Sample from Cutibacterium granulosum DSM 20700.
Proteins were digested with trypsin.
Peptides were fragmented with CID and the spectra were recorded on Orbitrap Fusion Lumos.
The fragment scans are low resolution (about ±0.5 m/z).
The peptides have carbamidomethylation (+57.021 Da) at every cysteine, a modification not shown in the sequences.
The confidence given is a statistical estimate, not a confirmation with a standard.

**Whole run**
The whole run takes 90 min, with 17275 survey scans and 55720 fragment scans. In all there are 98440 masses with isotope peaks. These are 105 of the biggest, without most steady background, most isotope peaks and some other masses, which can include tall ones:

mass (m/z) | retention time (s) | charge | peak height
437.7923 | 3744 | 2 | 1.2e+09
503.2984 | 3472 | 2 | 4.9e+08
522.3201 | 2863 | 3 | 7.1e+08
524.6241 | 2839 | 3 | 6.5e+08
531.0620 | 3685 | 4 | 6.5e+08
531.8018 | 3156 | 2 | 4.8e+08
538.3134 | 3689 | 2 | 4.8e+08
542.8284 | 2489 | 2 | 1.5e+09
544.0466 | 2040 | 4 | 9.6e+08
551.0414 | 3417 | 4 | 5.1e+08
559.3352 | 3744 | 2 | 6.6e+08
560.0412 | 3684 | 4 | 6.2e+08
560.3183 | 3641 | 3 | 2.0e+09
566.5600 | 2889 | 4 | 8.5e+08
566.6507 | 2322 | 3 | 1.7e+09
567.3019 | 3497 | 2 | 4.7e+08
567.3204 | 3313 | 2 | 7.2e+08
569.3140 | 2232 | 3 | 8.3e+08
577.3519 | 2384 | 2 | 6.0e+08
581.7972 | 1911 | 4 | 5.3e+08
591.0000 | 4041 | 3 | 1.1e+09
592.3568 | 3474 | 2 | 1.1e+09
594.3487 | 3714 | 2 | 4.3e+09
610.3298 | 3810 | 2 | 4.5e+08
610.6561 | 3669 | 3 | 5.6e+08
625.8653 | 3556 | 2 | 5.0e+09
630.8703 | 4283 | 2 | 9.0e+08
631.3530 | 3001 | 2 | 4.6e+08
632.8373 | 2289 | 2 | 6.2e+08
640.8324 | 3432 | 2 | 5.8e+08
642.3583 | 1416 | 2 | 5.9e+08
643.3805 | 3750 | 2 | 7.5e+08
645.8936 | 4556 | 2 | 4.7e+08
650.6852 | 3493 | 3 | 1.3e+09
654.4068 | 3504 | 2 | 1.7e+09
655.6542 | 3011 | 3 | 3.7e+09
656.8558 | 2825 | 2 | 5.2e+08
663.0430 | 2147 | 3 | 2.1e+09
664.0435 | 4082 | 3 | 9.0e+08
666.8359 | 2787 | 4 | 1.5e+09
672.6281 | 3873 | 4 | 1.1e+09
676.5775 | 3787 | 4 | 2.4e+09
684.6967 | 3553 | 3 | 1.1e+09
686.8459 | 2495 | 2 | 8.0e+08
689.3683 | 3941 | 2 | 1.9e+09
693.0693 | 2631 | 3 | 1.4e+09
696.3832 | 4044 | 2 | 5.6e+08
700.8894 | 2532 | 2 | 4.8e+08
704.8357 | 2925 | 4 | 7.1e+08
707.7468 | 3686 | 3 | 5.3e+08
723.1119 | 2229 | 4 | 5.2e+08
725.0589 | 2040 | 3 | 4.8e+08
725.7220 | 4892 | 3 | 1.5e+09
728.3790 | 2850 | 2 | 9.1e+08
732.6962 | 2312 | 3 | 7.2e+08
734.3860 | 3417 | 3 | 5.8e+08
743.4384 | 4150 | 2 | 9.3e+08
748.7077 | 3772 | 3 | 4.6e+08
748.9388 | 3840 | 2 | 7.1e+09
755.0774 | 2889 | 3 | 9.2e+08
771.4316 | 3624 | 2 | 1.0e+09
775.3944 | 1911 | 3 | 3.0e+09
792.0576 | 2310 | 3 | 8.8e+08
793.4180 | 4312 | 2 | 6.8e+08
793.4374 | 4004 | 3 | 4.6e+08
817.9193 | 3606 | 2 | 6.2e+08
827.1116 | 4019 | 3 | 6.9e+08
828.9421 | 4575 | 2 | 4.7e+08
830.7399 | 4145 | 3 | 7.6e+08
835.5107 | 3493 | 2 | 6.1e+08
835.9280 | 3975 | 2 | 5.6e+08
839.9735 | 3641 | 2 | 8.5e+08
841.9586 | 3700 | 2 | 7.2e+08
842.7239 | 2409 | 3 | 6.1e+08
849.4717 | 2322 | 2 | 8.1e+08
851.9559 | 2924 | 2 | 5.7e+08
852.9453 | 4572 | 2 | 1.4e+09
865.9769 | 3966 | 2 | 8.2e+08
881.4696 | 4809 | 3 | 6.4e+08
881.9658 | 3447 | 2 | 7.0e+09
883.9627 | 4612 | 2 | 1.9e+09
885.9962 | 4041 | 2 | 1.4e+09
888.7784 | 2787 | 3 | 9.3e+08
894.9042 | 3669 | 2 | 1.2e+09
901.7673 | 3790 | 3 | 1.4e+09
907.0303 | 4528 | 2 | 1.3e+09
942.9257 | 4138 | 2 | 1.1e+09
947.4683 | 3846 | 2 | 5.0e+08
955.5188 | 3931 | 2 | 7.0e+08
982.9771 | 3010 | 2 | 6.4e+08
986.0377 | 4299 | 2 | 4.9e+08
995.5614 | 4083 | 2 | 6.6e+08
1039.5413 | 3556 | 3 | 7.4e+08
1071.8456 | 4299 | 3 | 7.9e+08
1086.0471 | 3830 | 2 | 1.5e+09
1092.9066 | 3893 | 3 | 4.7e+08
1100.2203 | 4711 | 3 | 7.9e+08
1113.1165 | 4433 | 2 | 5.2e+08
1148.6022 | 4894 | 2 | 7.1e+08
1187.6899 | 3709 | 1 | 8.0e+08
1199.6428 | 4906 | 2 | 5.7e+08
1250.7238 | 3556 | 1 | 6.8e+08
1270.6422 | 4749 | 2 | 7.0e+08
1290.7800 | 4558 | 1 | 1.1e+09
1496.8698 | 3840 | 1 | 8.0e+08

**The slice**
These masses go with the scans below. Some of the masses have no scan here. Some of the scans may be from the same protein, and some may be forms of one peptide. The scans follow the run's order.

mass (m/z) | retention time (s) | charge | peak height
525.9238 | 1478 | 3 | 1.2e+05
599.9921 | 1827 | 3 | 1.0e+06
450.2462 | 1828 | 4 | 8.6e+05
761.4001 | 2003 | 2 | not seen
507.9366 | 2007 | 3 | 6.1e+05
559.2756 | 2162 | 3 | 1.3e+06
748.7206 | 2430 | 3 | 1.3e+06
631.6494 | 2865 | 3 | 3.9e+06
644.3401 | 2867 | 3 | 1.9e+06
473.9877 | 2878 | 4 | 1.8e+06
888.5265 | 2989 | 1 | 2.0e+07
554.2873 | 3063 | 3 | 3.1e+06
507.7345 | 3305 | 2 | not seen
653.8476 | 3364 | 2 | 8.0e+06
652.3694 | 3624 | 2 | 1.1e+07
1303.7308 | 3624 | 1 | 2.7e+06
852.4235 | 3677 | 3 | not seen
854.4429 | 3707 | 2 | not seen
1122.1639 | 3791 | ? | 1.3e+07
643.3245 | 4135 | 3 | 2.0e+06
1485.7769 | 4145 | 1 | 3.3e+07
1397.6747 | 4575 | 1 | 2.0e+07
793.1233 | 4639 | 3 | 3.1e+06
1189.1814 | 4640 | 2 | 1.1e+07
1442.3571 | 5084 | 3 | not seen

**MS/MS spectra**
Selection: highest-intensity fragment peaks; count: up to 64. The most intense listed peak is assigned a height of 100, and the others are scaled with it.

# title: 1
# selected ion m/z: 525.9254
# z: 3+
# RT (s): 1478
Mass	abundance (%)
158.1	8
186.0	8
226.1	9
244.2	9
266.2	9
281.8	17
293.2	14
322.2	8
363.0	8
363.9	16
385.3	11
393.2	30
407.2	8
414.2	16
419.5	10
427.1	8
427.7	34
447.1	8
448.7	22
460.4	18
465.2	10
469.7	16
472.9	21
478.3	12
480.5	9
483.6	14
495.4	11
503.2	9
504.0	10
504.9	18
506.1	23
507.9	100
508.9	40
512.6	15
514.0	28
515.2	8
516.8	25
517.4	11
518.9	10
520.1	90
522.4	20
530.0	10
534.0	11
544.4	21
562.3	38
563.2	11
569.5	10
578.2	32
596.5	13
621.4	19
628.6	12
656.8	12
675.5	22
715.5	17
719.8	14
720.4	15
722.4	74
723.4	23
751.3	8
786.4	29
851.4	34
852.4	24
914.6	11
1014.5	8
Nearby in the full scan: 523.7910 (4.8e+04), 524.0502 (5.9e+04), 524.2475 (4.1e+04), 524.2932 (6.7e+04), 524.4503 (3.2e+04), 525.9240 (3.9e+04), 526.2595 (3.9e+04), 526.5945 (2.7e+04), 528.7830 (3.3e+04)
Interpretation: HSVTHYETVEAFR
Chance of being right: 99%
Explained peaks: 507.9: y8²⁺; 520.1: parent-H2O³⁺; 722.4: y6; 562.3: b5; 851.4: y7; 427.7: b7²⁺; 393.2: y3; 852.4: y7 isotope; 723.4: y6 isotope; 522.4: y4; 621.4: y5; 281.8: b5²⁺; 478.3: b8²⁺; 563.2: b5 isotope; 518.9: b9-H2O²⁺; 407.2: b4-H2O; 1014.5: y8; 322.2: y2; 158.1: y1-NH3

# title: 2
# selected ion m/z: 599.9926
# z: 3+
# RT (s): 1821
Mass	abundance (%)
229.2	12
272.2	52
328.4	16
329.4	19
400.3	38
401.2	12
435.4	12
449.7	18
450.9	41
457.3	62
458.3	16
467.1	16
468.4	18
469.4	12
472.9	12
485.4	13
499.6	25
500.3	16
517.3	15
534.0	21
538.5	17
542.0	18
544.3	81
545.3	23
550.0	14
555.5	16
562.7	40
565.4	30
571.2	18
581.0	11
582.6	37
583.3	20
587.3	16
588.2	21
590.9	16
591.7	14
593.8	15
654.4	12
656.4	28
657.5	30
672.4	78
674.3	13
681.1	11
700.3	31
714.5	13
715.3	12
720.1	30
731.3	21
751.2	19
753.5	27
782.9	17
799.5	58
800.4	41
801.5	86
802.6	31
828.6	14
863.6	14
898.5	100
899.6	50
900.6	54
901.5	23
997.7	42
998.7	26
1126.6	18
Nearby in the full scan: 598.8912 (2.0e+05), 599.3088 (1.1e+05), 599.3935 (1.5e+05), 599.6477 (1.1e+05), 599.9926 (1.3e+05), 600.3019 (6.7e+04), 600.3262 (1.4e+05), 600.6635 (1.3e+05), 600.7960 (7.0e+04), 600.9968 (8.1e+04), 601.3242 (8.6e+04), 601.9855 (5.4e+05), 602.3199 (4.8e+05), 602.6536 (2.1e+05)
Interpretation: WREVEVVVEQSGKPR
Chance of being right: 99%
Explained peaks: 898.5: b7; 801.5: y7; 544.3: y5; 672.4: y6; 457.3: y4; 799.5: b6; 900.6: y8; 272.2: y2; 899.6: b7 isotope; 997.7: b8; 450.9: y8²⁺; 400.3: y3; 802.6: y7 isotope; 700.3: b5 or b12²⁺; 998.7: b8 isotope; 545.3: y5 isotope; 901.5: y8 isotope; 1126.6: b9; 449.7: b7²⁺; 500.3: y9²⁺; 458.3: y4 isotope; 550.0: y10²⁺; 229.2: y4²⁺; 654.4: y6-H2O

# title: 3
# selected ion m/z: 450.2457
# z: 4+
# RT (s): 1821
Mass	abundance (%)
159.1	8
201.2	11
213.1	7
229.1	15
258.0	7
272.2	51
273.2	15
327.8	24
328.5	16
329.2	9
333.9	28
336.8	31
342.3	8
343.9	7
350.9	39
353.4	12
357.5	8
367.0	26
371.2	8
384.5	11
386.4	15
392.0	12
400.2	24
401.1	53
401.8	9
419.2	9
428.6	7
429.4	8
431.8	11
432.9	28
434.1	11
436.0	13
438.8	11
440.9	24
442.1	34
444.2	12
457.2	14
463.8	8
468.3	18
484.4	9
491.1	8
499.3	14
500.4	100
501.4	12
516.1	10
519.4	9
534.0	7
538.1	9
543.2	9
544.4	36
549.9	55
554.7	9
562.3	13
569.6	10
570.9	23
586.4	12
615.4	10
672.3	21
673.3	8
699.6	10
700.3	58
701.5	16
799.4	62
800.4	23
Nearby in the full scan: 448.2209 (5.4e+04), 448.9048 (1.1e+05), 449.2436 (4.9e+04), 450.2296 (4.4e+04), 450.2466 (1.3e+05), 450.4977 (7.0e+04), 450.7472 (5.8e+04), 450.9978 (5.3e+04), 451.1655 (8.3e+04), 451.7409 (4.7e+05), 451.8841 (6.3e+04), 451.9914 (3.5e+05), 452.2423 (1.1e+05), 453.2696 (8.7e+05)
The same neutral mass as scan 2, at another charge and at about the same time. The peaks in common include that scan's b6, y2, y3, y4, y5, y6, y9²⁺ and y10²⁺.
Interpretation: WREVEVVVEQSGKPR
Chance of being right: 99%
Explained peaks: 500.4: y9²⁺; 799.4: b6; 700.3: b5; 549.9: y10²⁺; 401.1: y7²⁺; 272.2: y2; 350.9: b5²⁺; 544.4: y5; 336.8: y6²⁺; 400.2: y3; 800.4: b6 isotope; 672.3: y6; 701.5: b5 isotope; 457.2: y4; 499.3: b8²⁺; 673.3: y6 isotope; 159.1: immonium W

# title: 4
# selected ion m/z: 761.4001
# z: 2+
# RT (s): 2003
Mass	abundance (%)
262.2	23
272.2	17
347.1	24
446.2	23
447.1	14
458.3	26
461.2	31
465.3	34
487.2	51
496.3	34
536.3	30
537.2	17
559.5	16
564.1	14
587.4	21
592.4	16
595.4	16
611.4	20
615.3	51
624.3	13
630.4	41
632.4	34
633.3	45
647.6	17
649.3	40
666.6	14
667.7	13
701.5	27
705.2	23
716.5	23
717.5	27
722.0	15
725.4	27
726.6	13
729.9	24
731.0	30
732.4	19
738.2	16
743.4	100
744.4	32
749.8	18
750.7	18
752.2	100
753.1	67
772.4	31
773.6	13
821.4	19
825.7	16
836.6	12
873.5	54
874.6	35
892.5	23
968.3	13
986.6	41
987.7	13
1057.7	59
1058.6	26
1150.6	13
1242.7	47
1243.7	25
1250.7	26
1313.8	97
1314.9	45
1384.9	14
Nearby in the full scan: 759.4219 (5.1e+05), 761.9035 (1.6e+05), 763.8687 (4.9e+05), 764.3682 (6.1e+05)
Interpretation: HAAGQAITAATAWPR
Chance of being right: 99%
Explained peaks: 752.2: parent-H2O²⁺; 1313.8: y13; 1057.7: y10; 873.5: y8; 1242.7: y12; 1314.9: y13 isotope; 630.4: y5; 986.6: y9; 649.3: b7; 874.6: y8 isotope; 632.4: b7-NH3; 465.3: b5; 772.4: y7; 536.3: b6; 701.5: y6; 1250.7: b13; 1058.6: y10 isotope; 458.3: y3; 1243.7: y12 isotope; 262.2: b3-H2O; 892.5: b10; 732.4: b8-H2O; 821.4: b9; 272.2: y2; 1384.9: y14; 987.7: y9 isotope; 773.6: y7 isotope

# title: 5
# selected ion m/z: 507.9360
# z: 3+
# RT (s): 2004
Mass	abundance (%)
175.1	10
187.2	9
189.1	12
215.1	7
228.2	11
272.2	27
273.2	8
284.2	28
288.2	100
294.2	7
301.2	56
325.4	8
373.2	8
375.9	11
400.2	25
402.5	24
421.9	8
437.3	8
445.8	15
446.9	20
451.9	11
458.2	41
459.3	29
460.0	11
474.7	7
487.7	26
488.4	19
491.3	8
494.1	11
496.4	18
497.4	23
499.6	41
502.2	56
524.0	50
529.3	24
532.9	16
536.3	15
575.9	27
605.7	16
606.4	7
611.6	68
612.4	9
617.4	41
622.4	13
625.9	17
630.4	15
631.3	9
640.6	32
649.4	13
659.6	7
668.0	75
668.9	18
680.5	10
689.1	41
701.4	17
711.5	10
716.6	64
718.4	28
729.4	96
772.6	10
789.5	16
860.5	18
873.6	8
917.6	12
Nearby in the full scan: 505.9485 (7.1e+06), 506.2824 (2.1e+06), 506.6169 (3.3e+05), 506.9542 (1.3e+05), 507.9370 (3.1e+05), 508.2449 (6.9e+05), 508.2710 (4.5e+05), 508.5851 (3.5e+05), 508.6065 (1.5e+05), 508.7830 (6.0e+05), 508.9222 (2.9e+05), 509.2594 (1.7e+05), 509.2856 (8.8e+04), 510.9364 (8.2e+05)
The same neutral mass as scan 4, at another charge and at about the same time. Shared peaks include that scan's b6, b7, y2, y3, y5, y6 and y8.
Interpretation: HAAGQAITAATAWPR
Chance of being right: 99%
Explained peaks: 502.2: parent-H2O³⁺; 524.0: b12-H2O²⁺; 458.2: y3; 272.2: y2; 529.3: y4 or y10²⁺; 497.4: b11²⁺; 446.9: b10²⁺; 488.4: b11-H2O²⁺; 625.9: b13²⁺; 701.4: y6; 532.9: b12²⁺; 630.4: y5; 536.3: b6; 649.4: b7; 375.9: b8²⁺; 494.1: y9²⁺; 175.1: y1; 437.3: y8²⁺; 873.6: y8; 325.4: b7²⁺

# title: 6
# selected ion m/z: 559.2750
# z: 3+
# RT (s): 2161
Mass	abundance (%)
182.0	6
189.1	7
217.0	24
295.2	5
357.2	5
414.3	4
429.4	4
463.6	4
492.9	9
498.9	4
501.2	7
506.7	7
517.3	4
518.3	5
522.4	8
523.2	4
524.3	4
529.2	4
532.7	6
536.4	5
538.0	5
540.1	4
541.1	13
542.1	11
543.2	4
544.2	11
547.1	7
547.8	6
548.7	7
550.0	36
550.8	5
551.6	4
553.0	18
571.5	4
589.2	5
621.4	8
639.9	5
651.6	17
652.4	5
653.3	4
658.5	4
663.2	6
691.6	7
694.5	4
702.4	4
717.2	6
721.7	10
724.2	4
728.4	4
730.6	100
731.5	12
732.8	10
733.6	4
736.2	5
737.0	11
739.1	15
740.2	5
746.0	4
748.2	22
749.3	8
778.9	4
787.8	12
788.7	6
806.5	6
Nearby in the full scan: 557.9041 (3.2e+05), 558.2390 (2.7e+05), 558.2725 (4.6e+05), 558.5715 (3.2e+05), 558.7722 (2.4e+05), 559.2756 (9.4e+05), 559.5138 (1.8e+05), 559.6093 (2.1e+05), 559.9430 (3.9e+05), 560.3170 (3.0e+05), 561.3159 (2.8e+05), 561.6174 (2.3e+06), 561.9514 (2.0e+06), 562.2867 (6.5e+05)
Interpretation: no peptide assigned

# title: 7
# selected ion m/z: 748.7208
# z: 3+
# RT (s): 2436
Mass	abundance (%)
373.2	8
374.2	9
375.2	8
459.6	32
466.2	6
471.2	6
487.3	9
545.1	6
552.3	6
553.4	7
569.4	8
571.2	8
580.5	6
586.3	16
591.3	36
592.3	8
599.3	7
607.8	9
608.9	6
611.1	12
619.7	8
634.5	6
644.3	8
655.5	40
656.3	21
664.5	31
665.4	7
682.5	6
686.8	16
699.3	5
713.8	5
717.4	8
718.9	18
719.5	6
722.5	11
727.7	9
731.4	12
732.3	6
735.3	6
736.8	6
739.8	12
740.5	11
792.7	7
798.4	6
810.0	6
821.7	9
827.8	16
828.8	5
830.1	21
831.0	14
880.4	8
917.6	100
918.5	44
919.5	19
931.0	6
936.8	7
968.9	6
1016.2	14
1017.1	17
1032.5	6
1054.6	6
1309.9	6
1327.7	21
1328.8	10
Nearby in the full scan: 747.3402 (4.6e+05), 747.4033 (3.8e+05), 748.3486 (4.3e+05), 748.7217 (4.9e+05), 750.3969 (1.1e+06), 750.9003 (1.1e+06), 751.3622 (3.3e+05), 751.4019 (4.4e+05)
Interpretation: ADPSTYRPAPGTIPTQPGVYR
Chance of being right: 50%
Alternative assignments: anything else 50%
Explained peaks: 917.6: y8; 918.5: y8 isotope; 655.5: b13-H2O²⁺; 591.3: y5; 459.6: y8²⁺; 664.5: b13²⁺; 1327.7: b13; 686.8: y19³⁺; 827.8: b16²⁺; 1328.8: b13 isotope; 727.7: y14²⁺; 607.8: b12²⁺; 592.3: y5 isotope; 719.5: y6

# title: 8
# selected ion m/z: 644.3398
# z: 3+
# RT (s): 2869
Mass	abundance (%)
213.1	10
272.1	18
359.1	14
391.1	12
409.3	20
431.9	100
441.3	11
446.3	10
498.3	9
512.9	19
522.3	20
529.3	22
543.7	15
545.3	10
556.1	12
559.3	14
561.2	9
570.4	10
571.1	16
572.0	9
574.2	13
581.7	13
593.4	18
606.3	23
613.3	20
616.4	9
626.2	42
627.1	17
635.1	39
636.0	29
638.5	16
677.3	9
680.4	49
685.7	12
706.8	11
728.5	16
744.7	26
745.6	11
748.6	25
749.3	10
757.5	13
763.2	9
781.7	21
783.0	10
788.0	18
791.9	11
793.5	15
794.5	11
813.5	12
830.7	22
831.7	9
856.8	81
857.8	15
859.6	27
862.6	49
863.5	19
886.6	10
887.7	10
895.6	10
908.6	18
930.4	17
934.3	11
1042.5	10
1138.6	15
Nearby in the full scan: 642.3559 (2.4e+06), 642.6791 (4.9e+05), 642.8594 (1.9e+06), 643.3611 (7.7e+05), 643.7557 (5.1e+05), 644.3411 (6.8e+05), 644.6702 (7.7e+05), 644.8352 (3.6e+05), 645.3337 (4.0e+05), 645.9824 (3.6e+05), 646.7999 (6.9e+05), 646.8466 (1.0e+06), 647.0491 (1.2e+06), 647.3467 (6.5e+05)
Interpretation: NRLNSYFQDISALHPR
Chance of being right: 90%
Explained peaks: 680.4: y6; 626.2: b10²⁺; 830.7: b14²⁺; 522.3: y4; 409.3: y3; 272.1: y2; 908.6: y8; 593.4: y5; 638.5: parent-H2O³⁺; 793.5: y7; 1138.6: b9; 895.6: b7; 498.3: b4

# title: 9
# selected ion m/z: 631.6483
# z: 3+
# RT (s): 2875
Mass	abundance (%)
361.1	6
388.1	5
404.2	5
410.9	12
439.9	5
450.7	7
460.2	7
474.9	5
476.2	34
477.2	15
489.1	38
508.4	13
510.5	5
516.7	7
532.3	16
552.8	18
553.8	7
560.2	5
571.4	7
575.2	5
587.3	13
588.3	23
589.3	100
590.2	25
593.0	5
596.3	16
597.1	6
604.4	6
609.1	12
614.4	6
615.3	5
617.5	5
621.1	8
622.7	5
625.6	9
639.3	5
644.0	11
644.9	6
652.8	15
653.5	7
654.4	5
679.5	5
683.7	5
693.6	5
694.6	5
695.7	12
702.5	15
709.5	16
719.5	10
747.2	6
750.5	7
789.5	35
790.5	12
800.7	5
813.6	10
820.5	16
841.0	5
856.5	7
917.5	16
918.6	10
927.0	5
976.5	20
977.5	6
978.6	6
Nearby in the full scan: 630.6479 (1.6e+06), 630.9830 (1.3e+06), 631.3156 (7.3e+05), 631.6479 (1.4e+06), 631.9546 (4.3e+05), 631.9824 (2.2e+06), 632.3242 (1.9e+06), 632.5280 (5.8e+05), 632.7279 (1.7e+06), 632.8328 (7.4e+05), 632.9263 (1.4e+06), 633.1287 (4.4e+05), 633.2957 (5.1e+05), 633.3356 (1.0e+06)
Interpretation: LTHDHSWVQSLIDEGR
Chance of being right: 99%
Explained peaks: 589.3: y5; 489.1: b8²⁺; 789.5: y7; 476.2: y4; 590.2: y5 isotope; 976.5: b8; 552.8: b9²⁺; 917.5: y8; 596.3: b10²⁺; 709.5: b12²⁺; 477.2: y4 isotope; 702.5: y6; 652.8: b11²⁺; 587.3: b10-H2O²⁺ or b5-NH3; 790.5: y7 isotope; 644.0: b11-H2O²⁺; 918.6: y8 isotope; 625.6: parent-H2O³⁺; 977.5: b8 isotope; 604.4: b5

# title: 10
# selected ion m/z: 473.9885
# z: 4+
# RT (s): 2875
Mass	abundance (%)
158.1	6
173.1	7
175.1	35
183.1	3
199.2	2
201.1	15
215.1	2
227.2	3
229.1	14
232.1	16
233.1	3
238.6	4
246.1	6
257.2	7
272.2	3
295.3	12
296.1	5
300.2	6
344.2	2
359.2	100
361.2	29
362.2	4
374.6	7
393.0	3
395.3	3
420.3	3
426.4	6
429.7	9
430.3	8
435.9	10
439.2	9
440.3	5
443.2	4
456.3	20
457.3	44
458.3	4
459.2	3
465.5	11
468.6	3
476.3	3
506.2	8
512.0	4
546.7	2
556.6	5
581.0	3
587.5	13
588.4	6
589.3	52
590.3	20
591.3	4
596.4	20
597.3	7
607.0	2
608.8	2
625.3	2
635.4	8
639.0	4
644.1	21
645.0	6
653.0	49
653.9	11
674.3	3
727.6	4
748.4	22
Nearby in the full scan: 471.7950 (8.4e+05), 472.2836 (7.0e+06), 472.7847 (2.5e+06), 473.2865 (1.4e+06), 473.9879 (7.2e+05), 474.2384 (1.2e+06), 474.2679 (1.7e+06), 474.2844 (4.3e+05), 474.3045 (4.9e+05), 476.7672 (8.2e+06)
Same neutral mass as scan 9, at another charge and at about the same time. Shared peaks include that scan's b10²⁺, b11²⁺ and y5.
Interpretation: LTHDHSWVQSLIDEGR
Chance of being right: 99%
Explained peaks: 589.3: y5; 653.0: b11²⁺; 175.1: y1; 361.2: y3; 596.4: b10²⁺; 590.3: y5 isotope; 232.1: y2; 587.5: b10-H2O²⁺; 295.3: y5²⁺; 435.9: b11³⁺; 439.2: b7²⁺ or a4; 362.2: y3 isotope

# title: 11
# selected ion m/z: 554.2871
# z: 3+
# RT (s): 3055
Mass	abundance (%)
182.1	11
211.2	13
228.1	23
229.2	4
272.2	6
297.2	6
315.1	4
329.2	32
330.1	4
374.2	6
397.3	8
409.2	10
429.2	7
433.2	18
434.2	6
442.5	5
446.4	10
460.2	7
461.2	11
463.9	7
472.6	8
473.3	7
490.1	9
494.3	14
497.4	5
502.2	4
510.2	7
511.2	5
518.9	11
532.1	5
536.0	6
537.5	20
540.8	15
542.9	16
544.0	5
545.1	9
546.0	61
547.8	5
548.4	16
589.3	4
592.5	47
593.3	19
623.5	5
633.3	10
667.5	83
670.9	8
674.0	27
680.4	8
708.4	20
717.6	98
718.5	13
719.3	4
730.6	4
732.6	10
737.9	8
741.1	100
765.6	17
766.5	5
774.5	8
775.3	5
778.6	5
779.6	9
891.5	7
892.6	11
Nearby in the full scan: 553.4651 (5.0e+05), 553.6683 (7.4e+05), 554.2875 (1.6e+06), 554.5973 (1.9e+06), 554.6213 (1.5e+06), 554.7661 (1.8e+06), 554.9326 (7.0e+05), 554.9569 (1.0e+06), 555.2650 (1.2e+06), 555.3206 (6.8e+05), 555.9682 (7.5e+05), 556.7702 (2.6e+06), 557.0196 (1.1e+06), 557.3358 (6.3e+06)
Against scan 8, the neutral mass is about 270.16 Da lighter. Recurring here: that scan's y2, y3, y5 and y6. Moved by the same mass: that scan's b4 to 228.1 (b2 here).
Interpretation: LNSYFQDISALHPR
Chance of being right: 99%
Explained peaks: 717.6: y12²⁺; 592.5: y10²⁺; 674.0: y11²⁺; 228.1: b2; 708.4: y12-H2O²⁺; 593.3: y5; 765.6: y13-H2O²⁺; 548.4: parent-H2O³⁺; 211.2: b2-NH3; 461.2: b4-NH3; 518.9: y9²⁺; 409.2: y3; 397.3: y7²⁺; 774.5: y13²⁺; 680.4: y6; 460.2: b4-H2O; 272.2: y2; 315.1: b3

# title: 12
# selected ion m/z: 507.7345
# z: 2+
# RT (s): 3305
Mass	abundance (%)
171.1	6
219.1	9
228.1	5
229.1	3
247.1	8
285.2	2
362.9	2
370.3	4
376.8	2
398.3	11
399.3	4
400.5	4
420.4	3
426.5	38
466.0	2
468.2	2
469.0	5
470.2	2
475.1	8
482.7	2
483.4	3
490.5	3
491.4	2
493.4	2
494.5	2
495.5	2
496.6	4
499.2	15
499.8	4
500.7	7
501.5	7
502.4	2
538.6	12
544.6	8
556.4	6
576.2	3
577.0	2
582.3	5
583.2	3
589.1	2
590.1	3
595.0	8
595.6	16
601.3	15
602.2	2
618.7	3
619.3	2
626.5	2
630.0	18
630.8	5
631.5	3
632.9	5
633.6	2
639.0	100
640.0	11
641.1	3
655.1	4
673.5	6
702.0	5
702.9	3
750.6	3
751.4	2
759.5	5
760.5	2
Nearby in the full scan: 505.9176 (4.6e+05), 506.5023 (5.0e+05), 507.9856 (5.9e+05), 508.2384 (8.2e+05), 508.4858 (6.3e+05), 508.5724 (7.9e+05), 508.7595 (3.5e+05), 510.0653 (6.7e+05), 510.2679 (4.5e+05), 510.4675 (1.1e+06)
Interpretation: not identified

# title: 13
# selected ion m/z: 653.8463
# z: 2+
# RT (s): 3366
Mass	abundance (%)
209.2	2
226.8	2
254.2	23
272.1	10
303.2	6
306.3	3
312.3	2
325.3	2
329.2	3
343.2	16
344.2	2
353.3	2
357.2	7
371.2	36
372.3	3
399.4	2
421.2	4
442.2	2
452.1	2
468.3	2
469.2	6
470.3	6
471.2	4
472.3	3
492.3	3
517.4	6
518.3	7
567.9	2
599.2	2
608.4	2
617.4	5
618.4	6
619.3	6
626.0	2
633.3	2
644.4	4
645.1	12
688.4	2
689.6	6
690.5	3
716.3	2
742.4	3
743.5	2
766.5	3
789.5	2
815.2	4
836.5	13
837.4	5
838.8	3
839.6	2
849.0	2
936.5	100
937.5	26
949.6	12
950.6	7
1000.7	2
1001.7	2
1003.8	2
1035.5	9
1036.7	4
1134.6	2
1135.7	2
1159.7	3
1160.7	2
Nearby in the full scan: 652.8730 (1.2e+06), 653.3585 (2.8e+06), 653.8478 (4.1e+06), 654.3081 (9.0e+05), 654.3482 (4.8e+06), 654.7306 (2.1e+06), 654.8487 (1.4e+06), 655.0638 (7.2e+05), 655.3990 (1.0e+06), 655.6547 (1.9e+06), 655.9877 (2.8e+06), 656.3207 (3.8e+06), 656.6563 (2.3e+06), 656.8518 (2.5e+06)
Interpretation: ATVVPTFVADMR
Chance of being right: 99%
Explained peaks: 936.5: y8; 371.2: b4; 937.5: y8 isotope; 254.2: b3-H2O; 343.2: a4; 645.1: parent-H2O²⁺; 272.1: b3; 1035.5: y9; 518.3: y9²⁺; 618.4: y11²⁺; 1036.7: y9 isotope; 421.2: y3; 492.3: y4; 306.3: y2; 372.3: b4 isotope; 468.3: b5; 688.4: a7; 716.3: b7

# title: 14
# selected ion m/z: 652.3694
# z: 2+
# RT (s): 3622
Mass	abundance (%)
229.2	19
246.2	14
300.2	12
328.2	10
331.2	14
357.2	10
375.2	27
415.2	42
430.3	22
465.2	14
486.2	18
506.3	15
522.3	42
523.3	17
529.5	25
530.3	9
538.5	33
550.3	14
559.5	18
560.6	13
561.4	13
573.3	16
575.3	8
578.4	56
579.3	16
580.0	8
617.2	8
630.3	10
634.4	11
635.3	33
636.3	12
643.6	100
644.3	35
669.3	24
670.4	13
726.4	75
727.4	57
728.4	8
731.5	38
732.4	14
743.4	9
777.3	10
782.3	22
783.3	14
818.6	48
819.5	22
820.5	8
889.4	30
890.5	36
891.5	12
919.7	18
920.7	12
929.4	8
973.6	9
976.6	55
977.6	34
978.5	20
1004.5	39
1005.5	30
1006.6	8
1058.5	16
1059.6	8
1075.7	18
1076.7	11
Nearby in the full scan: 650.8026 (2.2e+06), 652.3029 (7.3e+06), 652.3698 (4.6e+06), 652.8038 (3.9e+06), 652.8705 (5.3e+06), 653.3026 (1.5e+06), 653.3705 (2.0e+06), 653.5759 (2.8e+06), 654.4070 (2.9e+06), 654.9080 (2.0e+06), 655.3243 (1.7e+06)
Interpretation: LDVGTSGLMVLAK
Chance of being right: 99%
Explained peaks: 643.6: parent-H2O²⁺; 976.6: y10; 818.6: y8; 731.5: y7; 977.6: y10 isotope; 538.5: y11²⁺; 819.5: y8 isotope; 430.3: y4; 229.2: b2; 486.2: b5; 1075.7: y11; 573.3: b6; 331.2: y3; 732.4: y7 isotope; 561.4: y5; 300.2: a3; 1076.7: y11 isotope; 357.2: a4; 328.2: b3; 630.3: b7; 743.4: b8; 973.6: b10

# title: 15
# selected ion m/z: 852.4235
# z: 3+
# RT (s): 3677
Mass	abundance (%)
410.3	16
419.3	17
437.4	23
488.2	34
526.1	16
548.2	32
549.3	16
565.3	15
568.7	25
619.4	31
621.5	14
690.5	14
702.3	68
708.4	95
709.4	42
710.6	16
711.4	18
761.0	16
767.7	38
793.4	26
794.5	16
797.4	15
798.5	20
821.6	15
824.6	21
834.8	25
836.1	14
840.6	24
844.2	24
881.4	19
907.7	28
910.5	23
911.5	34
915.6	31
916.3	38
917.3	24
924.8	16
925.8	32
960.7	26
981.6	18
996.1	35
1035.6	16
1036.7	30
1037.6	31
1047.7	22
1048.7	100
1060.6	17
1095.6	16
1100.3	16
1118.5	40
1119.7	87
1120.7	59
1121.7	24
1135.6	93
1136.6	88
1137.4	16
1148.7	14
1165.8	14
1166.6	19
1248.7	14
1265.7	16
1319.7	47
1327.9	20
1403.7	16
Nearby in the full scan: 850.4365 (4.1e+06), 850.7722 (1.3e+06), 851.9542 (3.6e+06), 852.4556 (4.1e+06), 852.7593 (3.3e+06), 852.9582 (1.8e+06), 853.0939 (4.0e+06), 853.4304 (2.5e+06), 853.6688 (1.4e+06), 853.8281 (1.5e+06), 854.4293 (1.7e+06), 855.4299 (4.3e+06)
Interpretation: QWLHAAQLSFTHPGTGDWVTFR
Chance of being right: 90%
Explained peaks: 708.4: y5; 1135.6: y10; 709.4: y5 isotope; 996.1: y18²⁺; 548.2: b4-NH3; 915.6: b17-H2O²⁺; 960.7: y17²⁺; 981.6: y8; 1035.6: b9; 1265.7: b11-H2O; 761.0: y13²⁺; 924.8: b17²⁺ or y16²⁺; 410.3: b3-H2O; 549.3: b4-NH3 isotope; 565.3: b4

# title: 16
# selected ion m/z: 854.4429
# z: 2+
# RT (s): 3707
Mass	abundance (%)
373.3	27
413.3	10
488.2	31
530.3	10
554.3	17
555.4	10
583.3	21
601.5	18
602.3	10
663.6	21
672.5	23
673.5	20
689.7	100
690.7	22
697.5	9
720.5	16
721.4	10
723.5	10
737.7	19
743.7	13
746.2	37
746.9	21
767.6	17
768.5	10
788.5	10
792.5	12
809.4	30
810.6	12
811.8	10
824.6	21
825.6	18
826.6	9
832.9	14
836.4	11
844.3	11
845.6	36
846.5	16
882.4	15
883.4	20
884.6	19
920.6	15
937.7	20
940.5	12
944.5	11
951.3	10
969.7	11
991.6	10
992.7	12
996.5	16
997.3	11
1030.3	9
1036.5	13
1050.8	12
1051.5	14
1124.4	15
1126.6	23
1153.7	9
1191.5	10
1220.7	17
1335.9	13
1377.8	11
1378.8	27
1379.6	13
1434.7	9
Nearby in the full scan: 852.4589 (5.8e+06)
Interpretation: SELPDDLQHALDVVR at M+1
Chance of being right: 98%
Explained peaks: 689.7: y12²⁺; 746.2: y13²⁺; 488.2: y4; 809.4: y7; 373.3: y3; 672.5: y6; 583.3: y10²⁺ or y5-H2O; 937.7: y8; 601.5: y5; 810.6: y7 isotope; 792.5: y7-NH3; 1050.8: y9; 1377.8: y12

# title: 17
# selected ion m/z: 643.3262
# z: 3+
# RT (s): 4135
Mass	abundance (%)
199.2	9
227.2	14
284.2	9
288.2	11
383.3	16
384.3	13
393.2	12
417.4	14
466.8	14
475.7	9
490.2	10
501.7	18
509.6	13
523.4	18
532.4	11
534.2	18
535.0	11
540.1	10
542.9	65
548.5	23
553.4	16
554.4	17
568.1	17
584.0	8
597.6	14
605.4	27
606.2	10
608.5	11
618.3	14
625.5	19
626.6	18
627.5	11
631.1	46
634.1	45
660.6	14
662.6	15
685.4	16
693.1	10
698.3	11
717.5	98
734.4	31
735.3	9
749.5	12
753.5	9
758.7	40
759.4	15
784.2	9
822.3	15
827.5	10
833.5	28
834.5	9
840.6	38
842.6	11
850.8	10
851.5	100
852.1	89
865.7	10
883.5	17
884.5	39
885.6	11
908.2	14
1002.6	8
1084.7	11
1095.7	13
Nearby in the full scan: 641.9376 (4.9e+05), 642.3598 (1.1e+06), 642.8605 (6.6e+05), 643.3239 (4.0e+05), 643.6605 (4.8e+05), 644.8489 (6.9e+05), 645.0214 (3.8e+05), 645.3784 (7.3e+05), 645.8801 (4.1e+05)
Interpretation: LLWMDLHSVVEDSDIR
Chance of being right: 99%
Explained peaks: 851.5: y14²⁺; 758.7: y13²⁺; 734.4: y6; 833.5: y7; 605.4: y5; 548.5: b9²⁺; 662.6: b11²⁺; 466.8: y8²⁺; 227.2: b2; 417.4: y7²⁺; 908.2: y15²⁺; 1095.7: b9; 288.2: y2; 693.1: y12²⁺; 490.2: y4; 606.2: y5 isotope; 199.2: a2; 834.5: y7 isotope; 735.3: y6 isotope

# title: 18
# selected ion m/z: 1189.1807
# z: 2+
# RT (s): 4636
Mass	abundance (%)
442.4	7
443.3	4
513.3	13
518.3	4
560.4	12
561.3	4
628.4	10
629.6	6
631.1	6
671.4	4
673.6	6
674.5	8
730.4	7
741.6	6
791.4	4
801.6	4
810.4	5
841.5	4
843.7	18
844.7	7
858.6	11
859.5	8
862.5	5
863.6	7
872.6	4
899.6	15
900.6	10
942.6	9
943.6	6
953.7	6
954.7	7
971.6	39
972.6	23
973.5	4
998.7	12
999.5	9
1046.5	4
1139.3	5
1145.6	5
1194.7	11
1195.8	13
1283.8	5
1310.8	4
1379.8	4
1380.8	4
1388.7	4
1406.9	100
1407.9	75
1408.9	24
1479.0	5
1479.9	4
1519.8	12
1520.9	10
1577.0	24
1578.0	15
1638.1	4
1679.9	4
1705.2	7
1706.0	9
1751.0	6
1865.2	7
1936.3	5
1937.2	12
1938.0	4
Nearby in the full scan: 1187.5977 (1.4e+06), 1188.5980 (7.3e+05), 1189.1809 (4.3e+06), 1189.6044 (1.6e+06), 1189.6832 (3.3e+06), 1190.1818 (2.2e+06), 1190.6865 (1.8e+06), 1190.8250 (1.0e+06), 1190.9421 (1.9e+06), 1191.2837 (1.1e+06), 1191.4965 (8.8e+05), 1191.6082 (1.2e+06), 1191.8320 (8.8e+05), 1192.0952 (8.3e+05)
Interpretation: IYLALVQGLPDPVVGTIDAPIGR
Chance of being right: 99%
Explained peaks: 1406.9: y14; 1407.9: y14 isotope; 971.6: b9; 1577.0: y16; 972.6: b9 isotope; 1578.0: y16 isotope; 899.6: y9; 513.3: y5; 1519.8: y15; 998.7: y10; 858.6: b8; 1194.7: y12; 1520.9: y15 isotope; 900.6: y9 isotope; 628.4: y6; 999.5: y10 isotope; 1865.2: b18; 442.4: y4; 954.7: b9-NH3; 673.6: b6; 953.7: b9-H2O; 741.6: y7; 1936.3: b19; 1479.0: b14; 1479.9: b14 isotope; 1379.8: b13; 801.6: b7; 841.5: b8-NH3

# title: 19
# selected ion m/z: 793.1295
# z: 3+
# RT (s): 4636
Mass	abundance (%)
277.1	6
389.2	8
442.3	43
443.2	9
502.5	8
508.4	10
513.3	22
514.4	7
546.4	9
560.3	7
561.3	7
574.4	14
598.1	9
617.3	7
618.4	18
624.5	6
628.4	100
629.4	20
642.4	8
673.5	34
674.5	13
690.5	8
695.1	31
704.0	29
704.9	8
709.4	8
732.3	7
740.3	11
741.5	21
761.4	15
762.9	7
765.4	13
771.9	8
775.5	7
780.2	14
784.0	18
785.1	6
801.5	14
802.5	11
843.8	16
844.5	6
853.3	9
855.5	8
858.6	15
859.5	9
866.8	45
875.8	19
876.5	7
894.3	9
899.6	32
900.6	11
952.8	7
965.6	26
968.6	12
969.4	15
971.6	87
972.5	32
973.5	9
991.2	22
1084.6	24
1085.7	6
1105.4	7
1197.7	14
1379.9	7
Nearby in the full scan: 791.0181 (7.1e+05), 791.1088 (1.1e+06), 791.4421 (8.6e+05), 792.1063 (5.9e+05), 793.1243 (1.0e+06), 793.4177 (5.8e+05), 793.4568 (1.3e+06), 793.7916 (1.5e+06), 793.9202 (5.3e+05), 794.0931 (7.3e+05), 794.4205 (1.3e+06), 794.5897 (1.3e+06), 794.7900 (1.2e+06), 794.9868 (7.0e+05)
The same neutral mass as scan 18, at another charge and at about the same time. The peaks in common include scan 18's b8, b9, b13, y4, y5, y6, y7 and y9.
Interpretation: IYLALVQGLPDPVVGTIDAPIGR
Chance of being right: 90%
Explained peaks: 628.4: y6; 971.6: b9; 866.8: b17-H2O²⁺; 442.3: y4; 673.5: b6; 899.6: y9; 972.5: b9 isotope; 695.1: y14-H2O²⁺; 704.0: y14²⁺; 513.3: y5; 741.5: y7; 629.4: y6 isotope; 875.8: b17²⁺; 858.6: b8; 574.4: b5; 801.5: b7; 780.2: y16-H2O²⁺; 674.5: b6 isotope; 968.6: b19²⁺; 740.3: b14²⁺; 900.6: y9 isotope; 546.4: a5; 443.2: y4 isotope; 853.3: y17²⁺; 598.1: y12²⁺; 859.5: b8 isotope; 690.5: b13²⁺; 1379.9: b13; 514.4: y5 isotope; 277.1: b2

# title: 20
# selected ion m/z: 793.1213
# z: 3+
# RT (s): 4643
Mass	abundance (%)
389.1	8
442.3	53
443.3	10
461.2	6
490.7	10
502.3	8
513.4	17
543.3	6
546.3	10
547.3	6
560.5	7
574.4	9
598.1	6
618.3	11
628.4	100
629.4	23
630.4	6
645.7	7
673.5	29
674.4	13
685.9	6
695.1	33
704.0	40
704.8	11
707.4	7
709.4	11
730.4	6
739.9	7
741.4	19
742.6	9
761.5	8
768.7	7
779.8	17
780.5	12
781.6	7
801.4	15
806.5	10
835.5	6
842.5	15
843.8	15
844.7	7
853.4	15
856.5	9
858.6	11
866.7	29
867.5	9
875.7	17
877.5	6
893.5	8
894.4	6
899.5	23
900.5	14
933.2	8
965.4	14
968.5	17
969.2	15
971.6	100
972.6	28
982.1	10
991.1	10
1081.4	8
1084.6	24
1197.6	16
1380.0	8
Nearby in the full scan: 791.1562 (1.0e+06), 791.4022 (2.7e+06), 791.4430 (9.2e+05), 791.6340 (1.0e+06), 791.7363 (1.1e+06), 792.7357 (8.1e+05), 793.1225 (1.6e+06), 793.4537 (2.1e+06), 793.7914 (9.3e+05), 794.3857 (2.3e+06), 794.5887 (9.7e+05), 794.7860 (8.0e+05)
Same neutral mass as scan 18, in a different charge state and at about the same time. Recurring here: scan 18's b8, b9, b13, y4, y5, y6, y7 and y9.
Interpretation: IYLALVQGLPDPVVGTIDAPIGR
Chance of being right: 99%
Explained peaks: 971.6: b9; 628.4: y6; 442.3: y4; 704.0: y14²⁺; 695.1: y14-H2O²⁺; 673.5: b6; 866.7: b17-H2O²⁺; 972.6: b9 isotope; 899.5: y9; 629.4: y6 isotope; 741.4: y7; 875.7: b17²⁺; 513.4: y5; 968.5: b19²⁺; 842.5: y8; 801.4: b7; 853.4: y17²⁺; 900.5: y9 isotope; 674.4: b6 isotope; 858.6: b8; 574.4: b5; 1380.0: b13; 893.5: y18-H2O²⁺; 933.2: b18²⁺; 768.7: b15²⁺; 739.9: b14²⁺; 461.2: b4; 598.1: y12²⁺

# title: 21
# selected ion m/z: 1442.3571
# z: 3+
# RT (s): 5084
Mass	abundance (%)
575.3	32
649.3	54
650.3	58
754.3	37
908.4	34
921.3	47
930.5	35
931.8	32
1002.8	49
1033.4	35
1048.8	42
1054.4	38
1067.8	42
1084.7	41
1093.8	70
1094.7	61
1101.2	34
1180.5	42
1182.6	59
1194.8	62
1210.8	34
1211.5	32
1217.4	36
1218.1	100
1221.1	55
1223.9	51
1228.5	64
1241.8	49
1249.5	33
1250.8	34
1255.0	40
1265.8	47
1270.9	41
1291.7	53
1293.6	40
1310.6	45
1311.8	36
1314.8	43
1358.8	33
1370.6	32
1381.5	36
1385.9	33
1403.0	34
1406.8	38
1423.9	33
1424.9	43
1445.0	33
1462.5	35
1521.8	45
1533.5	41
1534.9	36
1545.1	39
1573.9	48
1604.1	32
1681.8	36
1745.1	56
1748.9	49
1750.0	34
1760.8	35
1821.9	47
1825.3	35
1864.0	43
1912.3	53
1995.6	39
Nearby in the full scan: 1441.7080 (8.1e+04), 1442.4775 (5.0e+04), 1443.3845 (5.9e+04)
Interpretation: none found

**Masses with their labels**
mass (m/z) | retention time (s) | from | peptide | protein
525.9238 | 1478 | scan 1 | HSVTHYETVEAFR | Pseudouridine synthase (U1EWR2)
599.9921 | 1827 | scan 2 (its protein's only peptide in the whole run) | WREVEVVVEQSGKPR | acpS (rests on one peptide)
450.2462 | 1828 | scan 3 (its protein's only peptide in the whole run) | WREVEVVVEQSGKPR | acpS (rests on one peptide)
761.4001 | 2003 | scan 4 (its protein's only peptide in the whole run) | HAAGQAITAATAWPR | Uncharacterized protein (A0A9X5LTQ1) (rests on one peptide)
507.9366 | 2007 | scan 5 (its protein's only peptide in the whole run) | HAAGQAITAATAWPR | Uncharacterized protein (A0A9X5LTQ1) (rests on one peptide)
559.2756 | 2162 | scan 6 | unknown | -
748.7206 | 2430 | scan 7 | ADPSTYRPAPGTIPTQPGVYR (only a guess) | uvrC, if the peptide is right
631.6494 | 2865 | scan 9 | LTHDHSWVQSLIDEGR | Protein phosphatase 2C (U1EZG6)
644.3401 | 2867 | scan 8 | NRLNSYFQDISALHPR | uvrC
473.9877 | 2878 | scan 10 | LTHDHSWVQSLIDEGR | Protein phosphatase 2C (U1EZG6)
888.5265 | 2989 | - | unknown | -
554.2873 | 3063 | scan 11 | LNSYFQDISALHPR | uvrC
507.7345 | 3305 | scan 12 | unknown | -
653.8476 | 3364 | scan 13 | ATVVPTFVADMR | Pseudouridine synthase (U1EWR2)
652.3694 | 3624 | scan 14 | LDVGTSGLMVLAK | Pseudouridine synthase (U1EWR2)
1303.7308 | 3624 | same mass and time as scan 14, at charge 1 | LDVGTSGLMVLAK | Pseudouridine synthase (U1EWR2)
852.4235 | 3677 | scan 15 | QWLHAAQLSFTHPGTGDWVTFR | Pseudouridine synthase (U1EWR2)
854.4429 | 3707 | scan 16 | SELPDDLQHALDVVR at M+1 | Pseudouridine synthase (U1EWR2)
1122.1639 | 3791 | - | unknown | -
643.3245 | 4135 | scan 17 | LLWMDLHSVVEDSDIR | Protein phosphatase 2C (U1EZG6)
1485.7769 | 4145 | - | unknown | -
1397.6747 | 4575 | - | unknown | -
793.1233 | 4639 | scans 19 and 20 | IYLALVQGLPDPVVGTIDAPIGR | Pseudouridine synthase (U1EWR2)
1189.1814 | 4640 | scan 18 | IYLALVQGLPDPVVGTIDAPIGR | Pseudouridine synthase (U1EWR2)
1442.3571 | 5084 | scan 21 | unknown | -

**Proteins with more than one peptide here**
- Scans 1, 13, 14, 15, 16, 18, 19 and 20: 6 peptides of Pseudouridine synthase (H641_06603, U1EWR2). These scans cover residues 70-81, 137-149, 169-191, 207-219 and 268-304 of its 307 residues.
- Scans 8 and 11: 2 peptides of UvrABC system protein C (uvrC, U1EWM3). These scans cover residues 41-56 of its 668 residues. Scan 7 may belong here too.
- Scans 9, 10 and 17: 2 peptides of Protein phosphatase 2C (H641_03982, U1EZG6). These scans cover residues 131-146 and 359-374 of its 470 residues.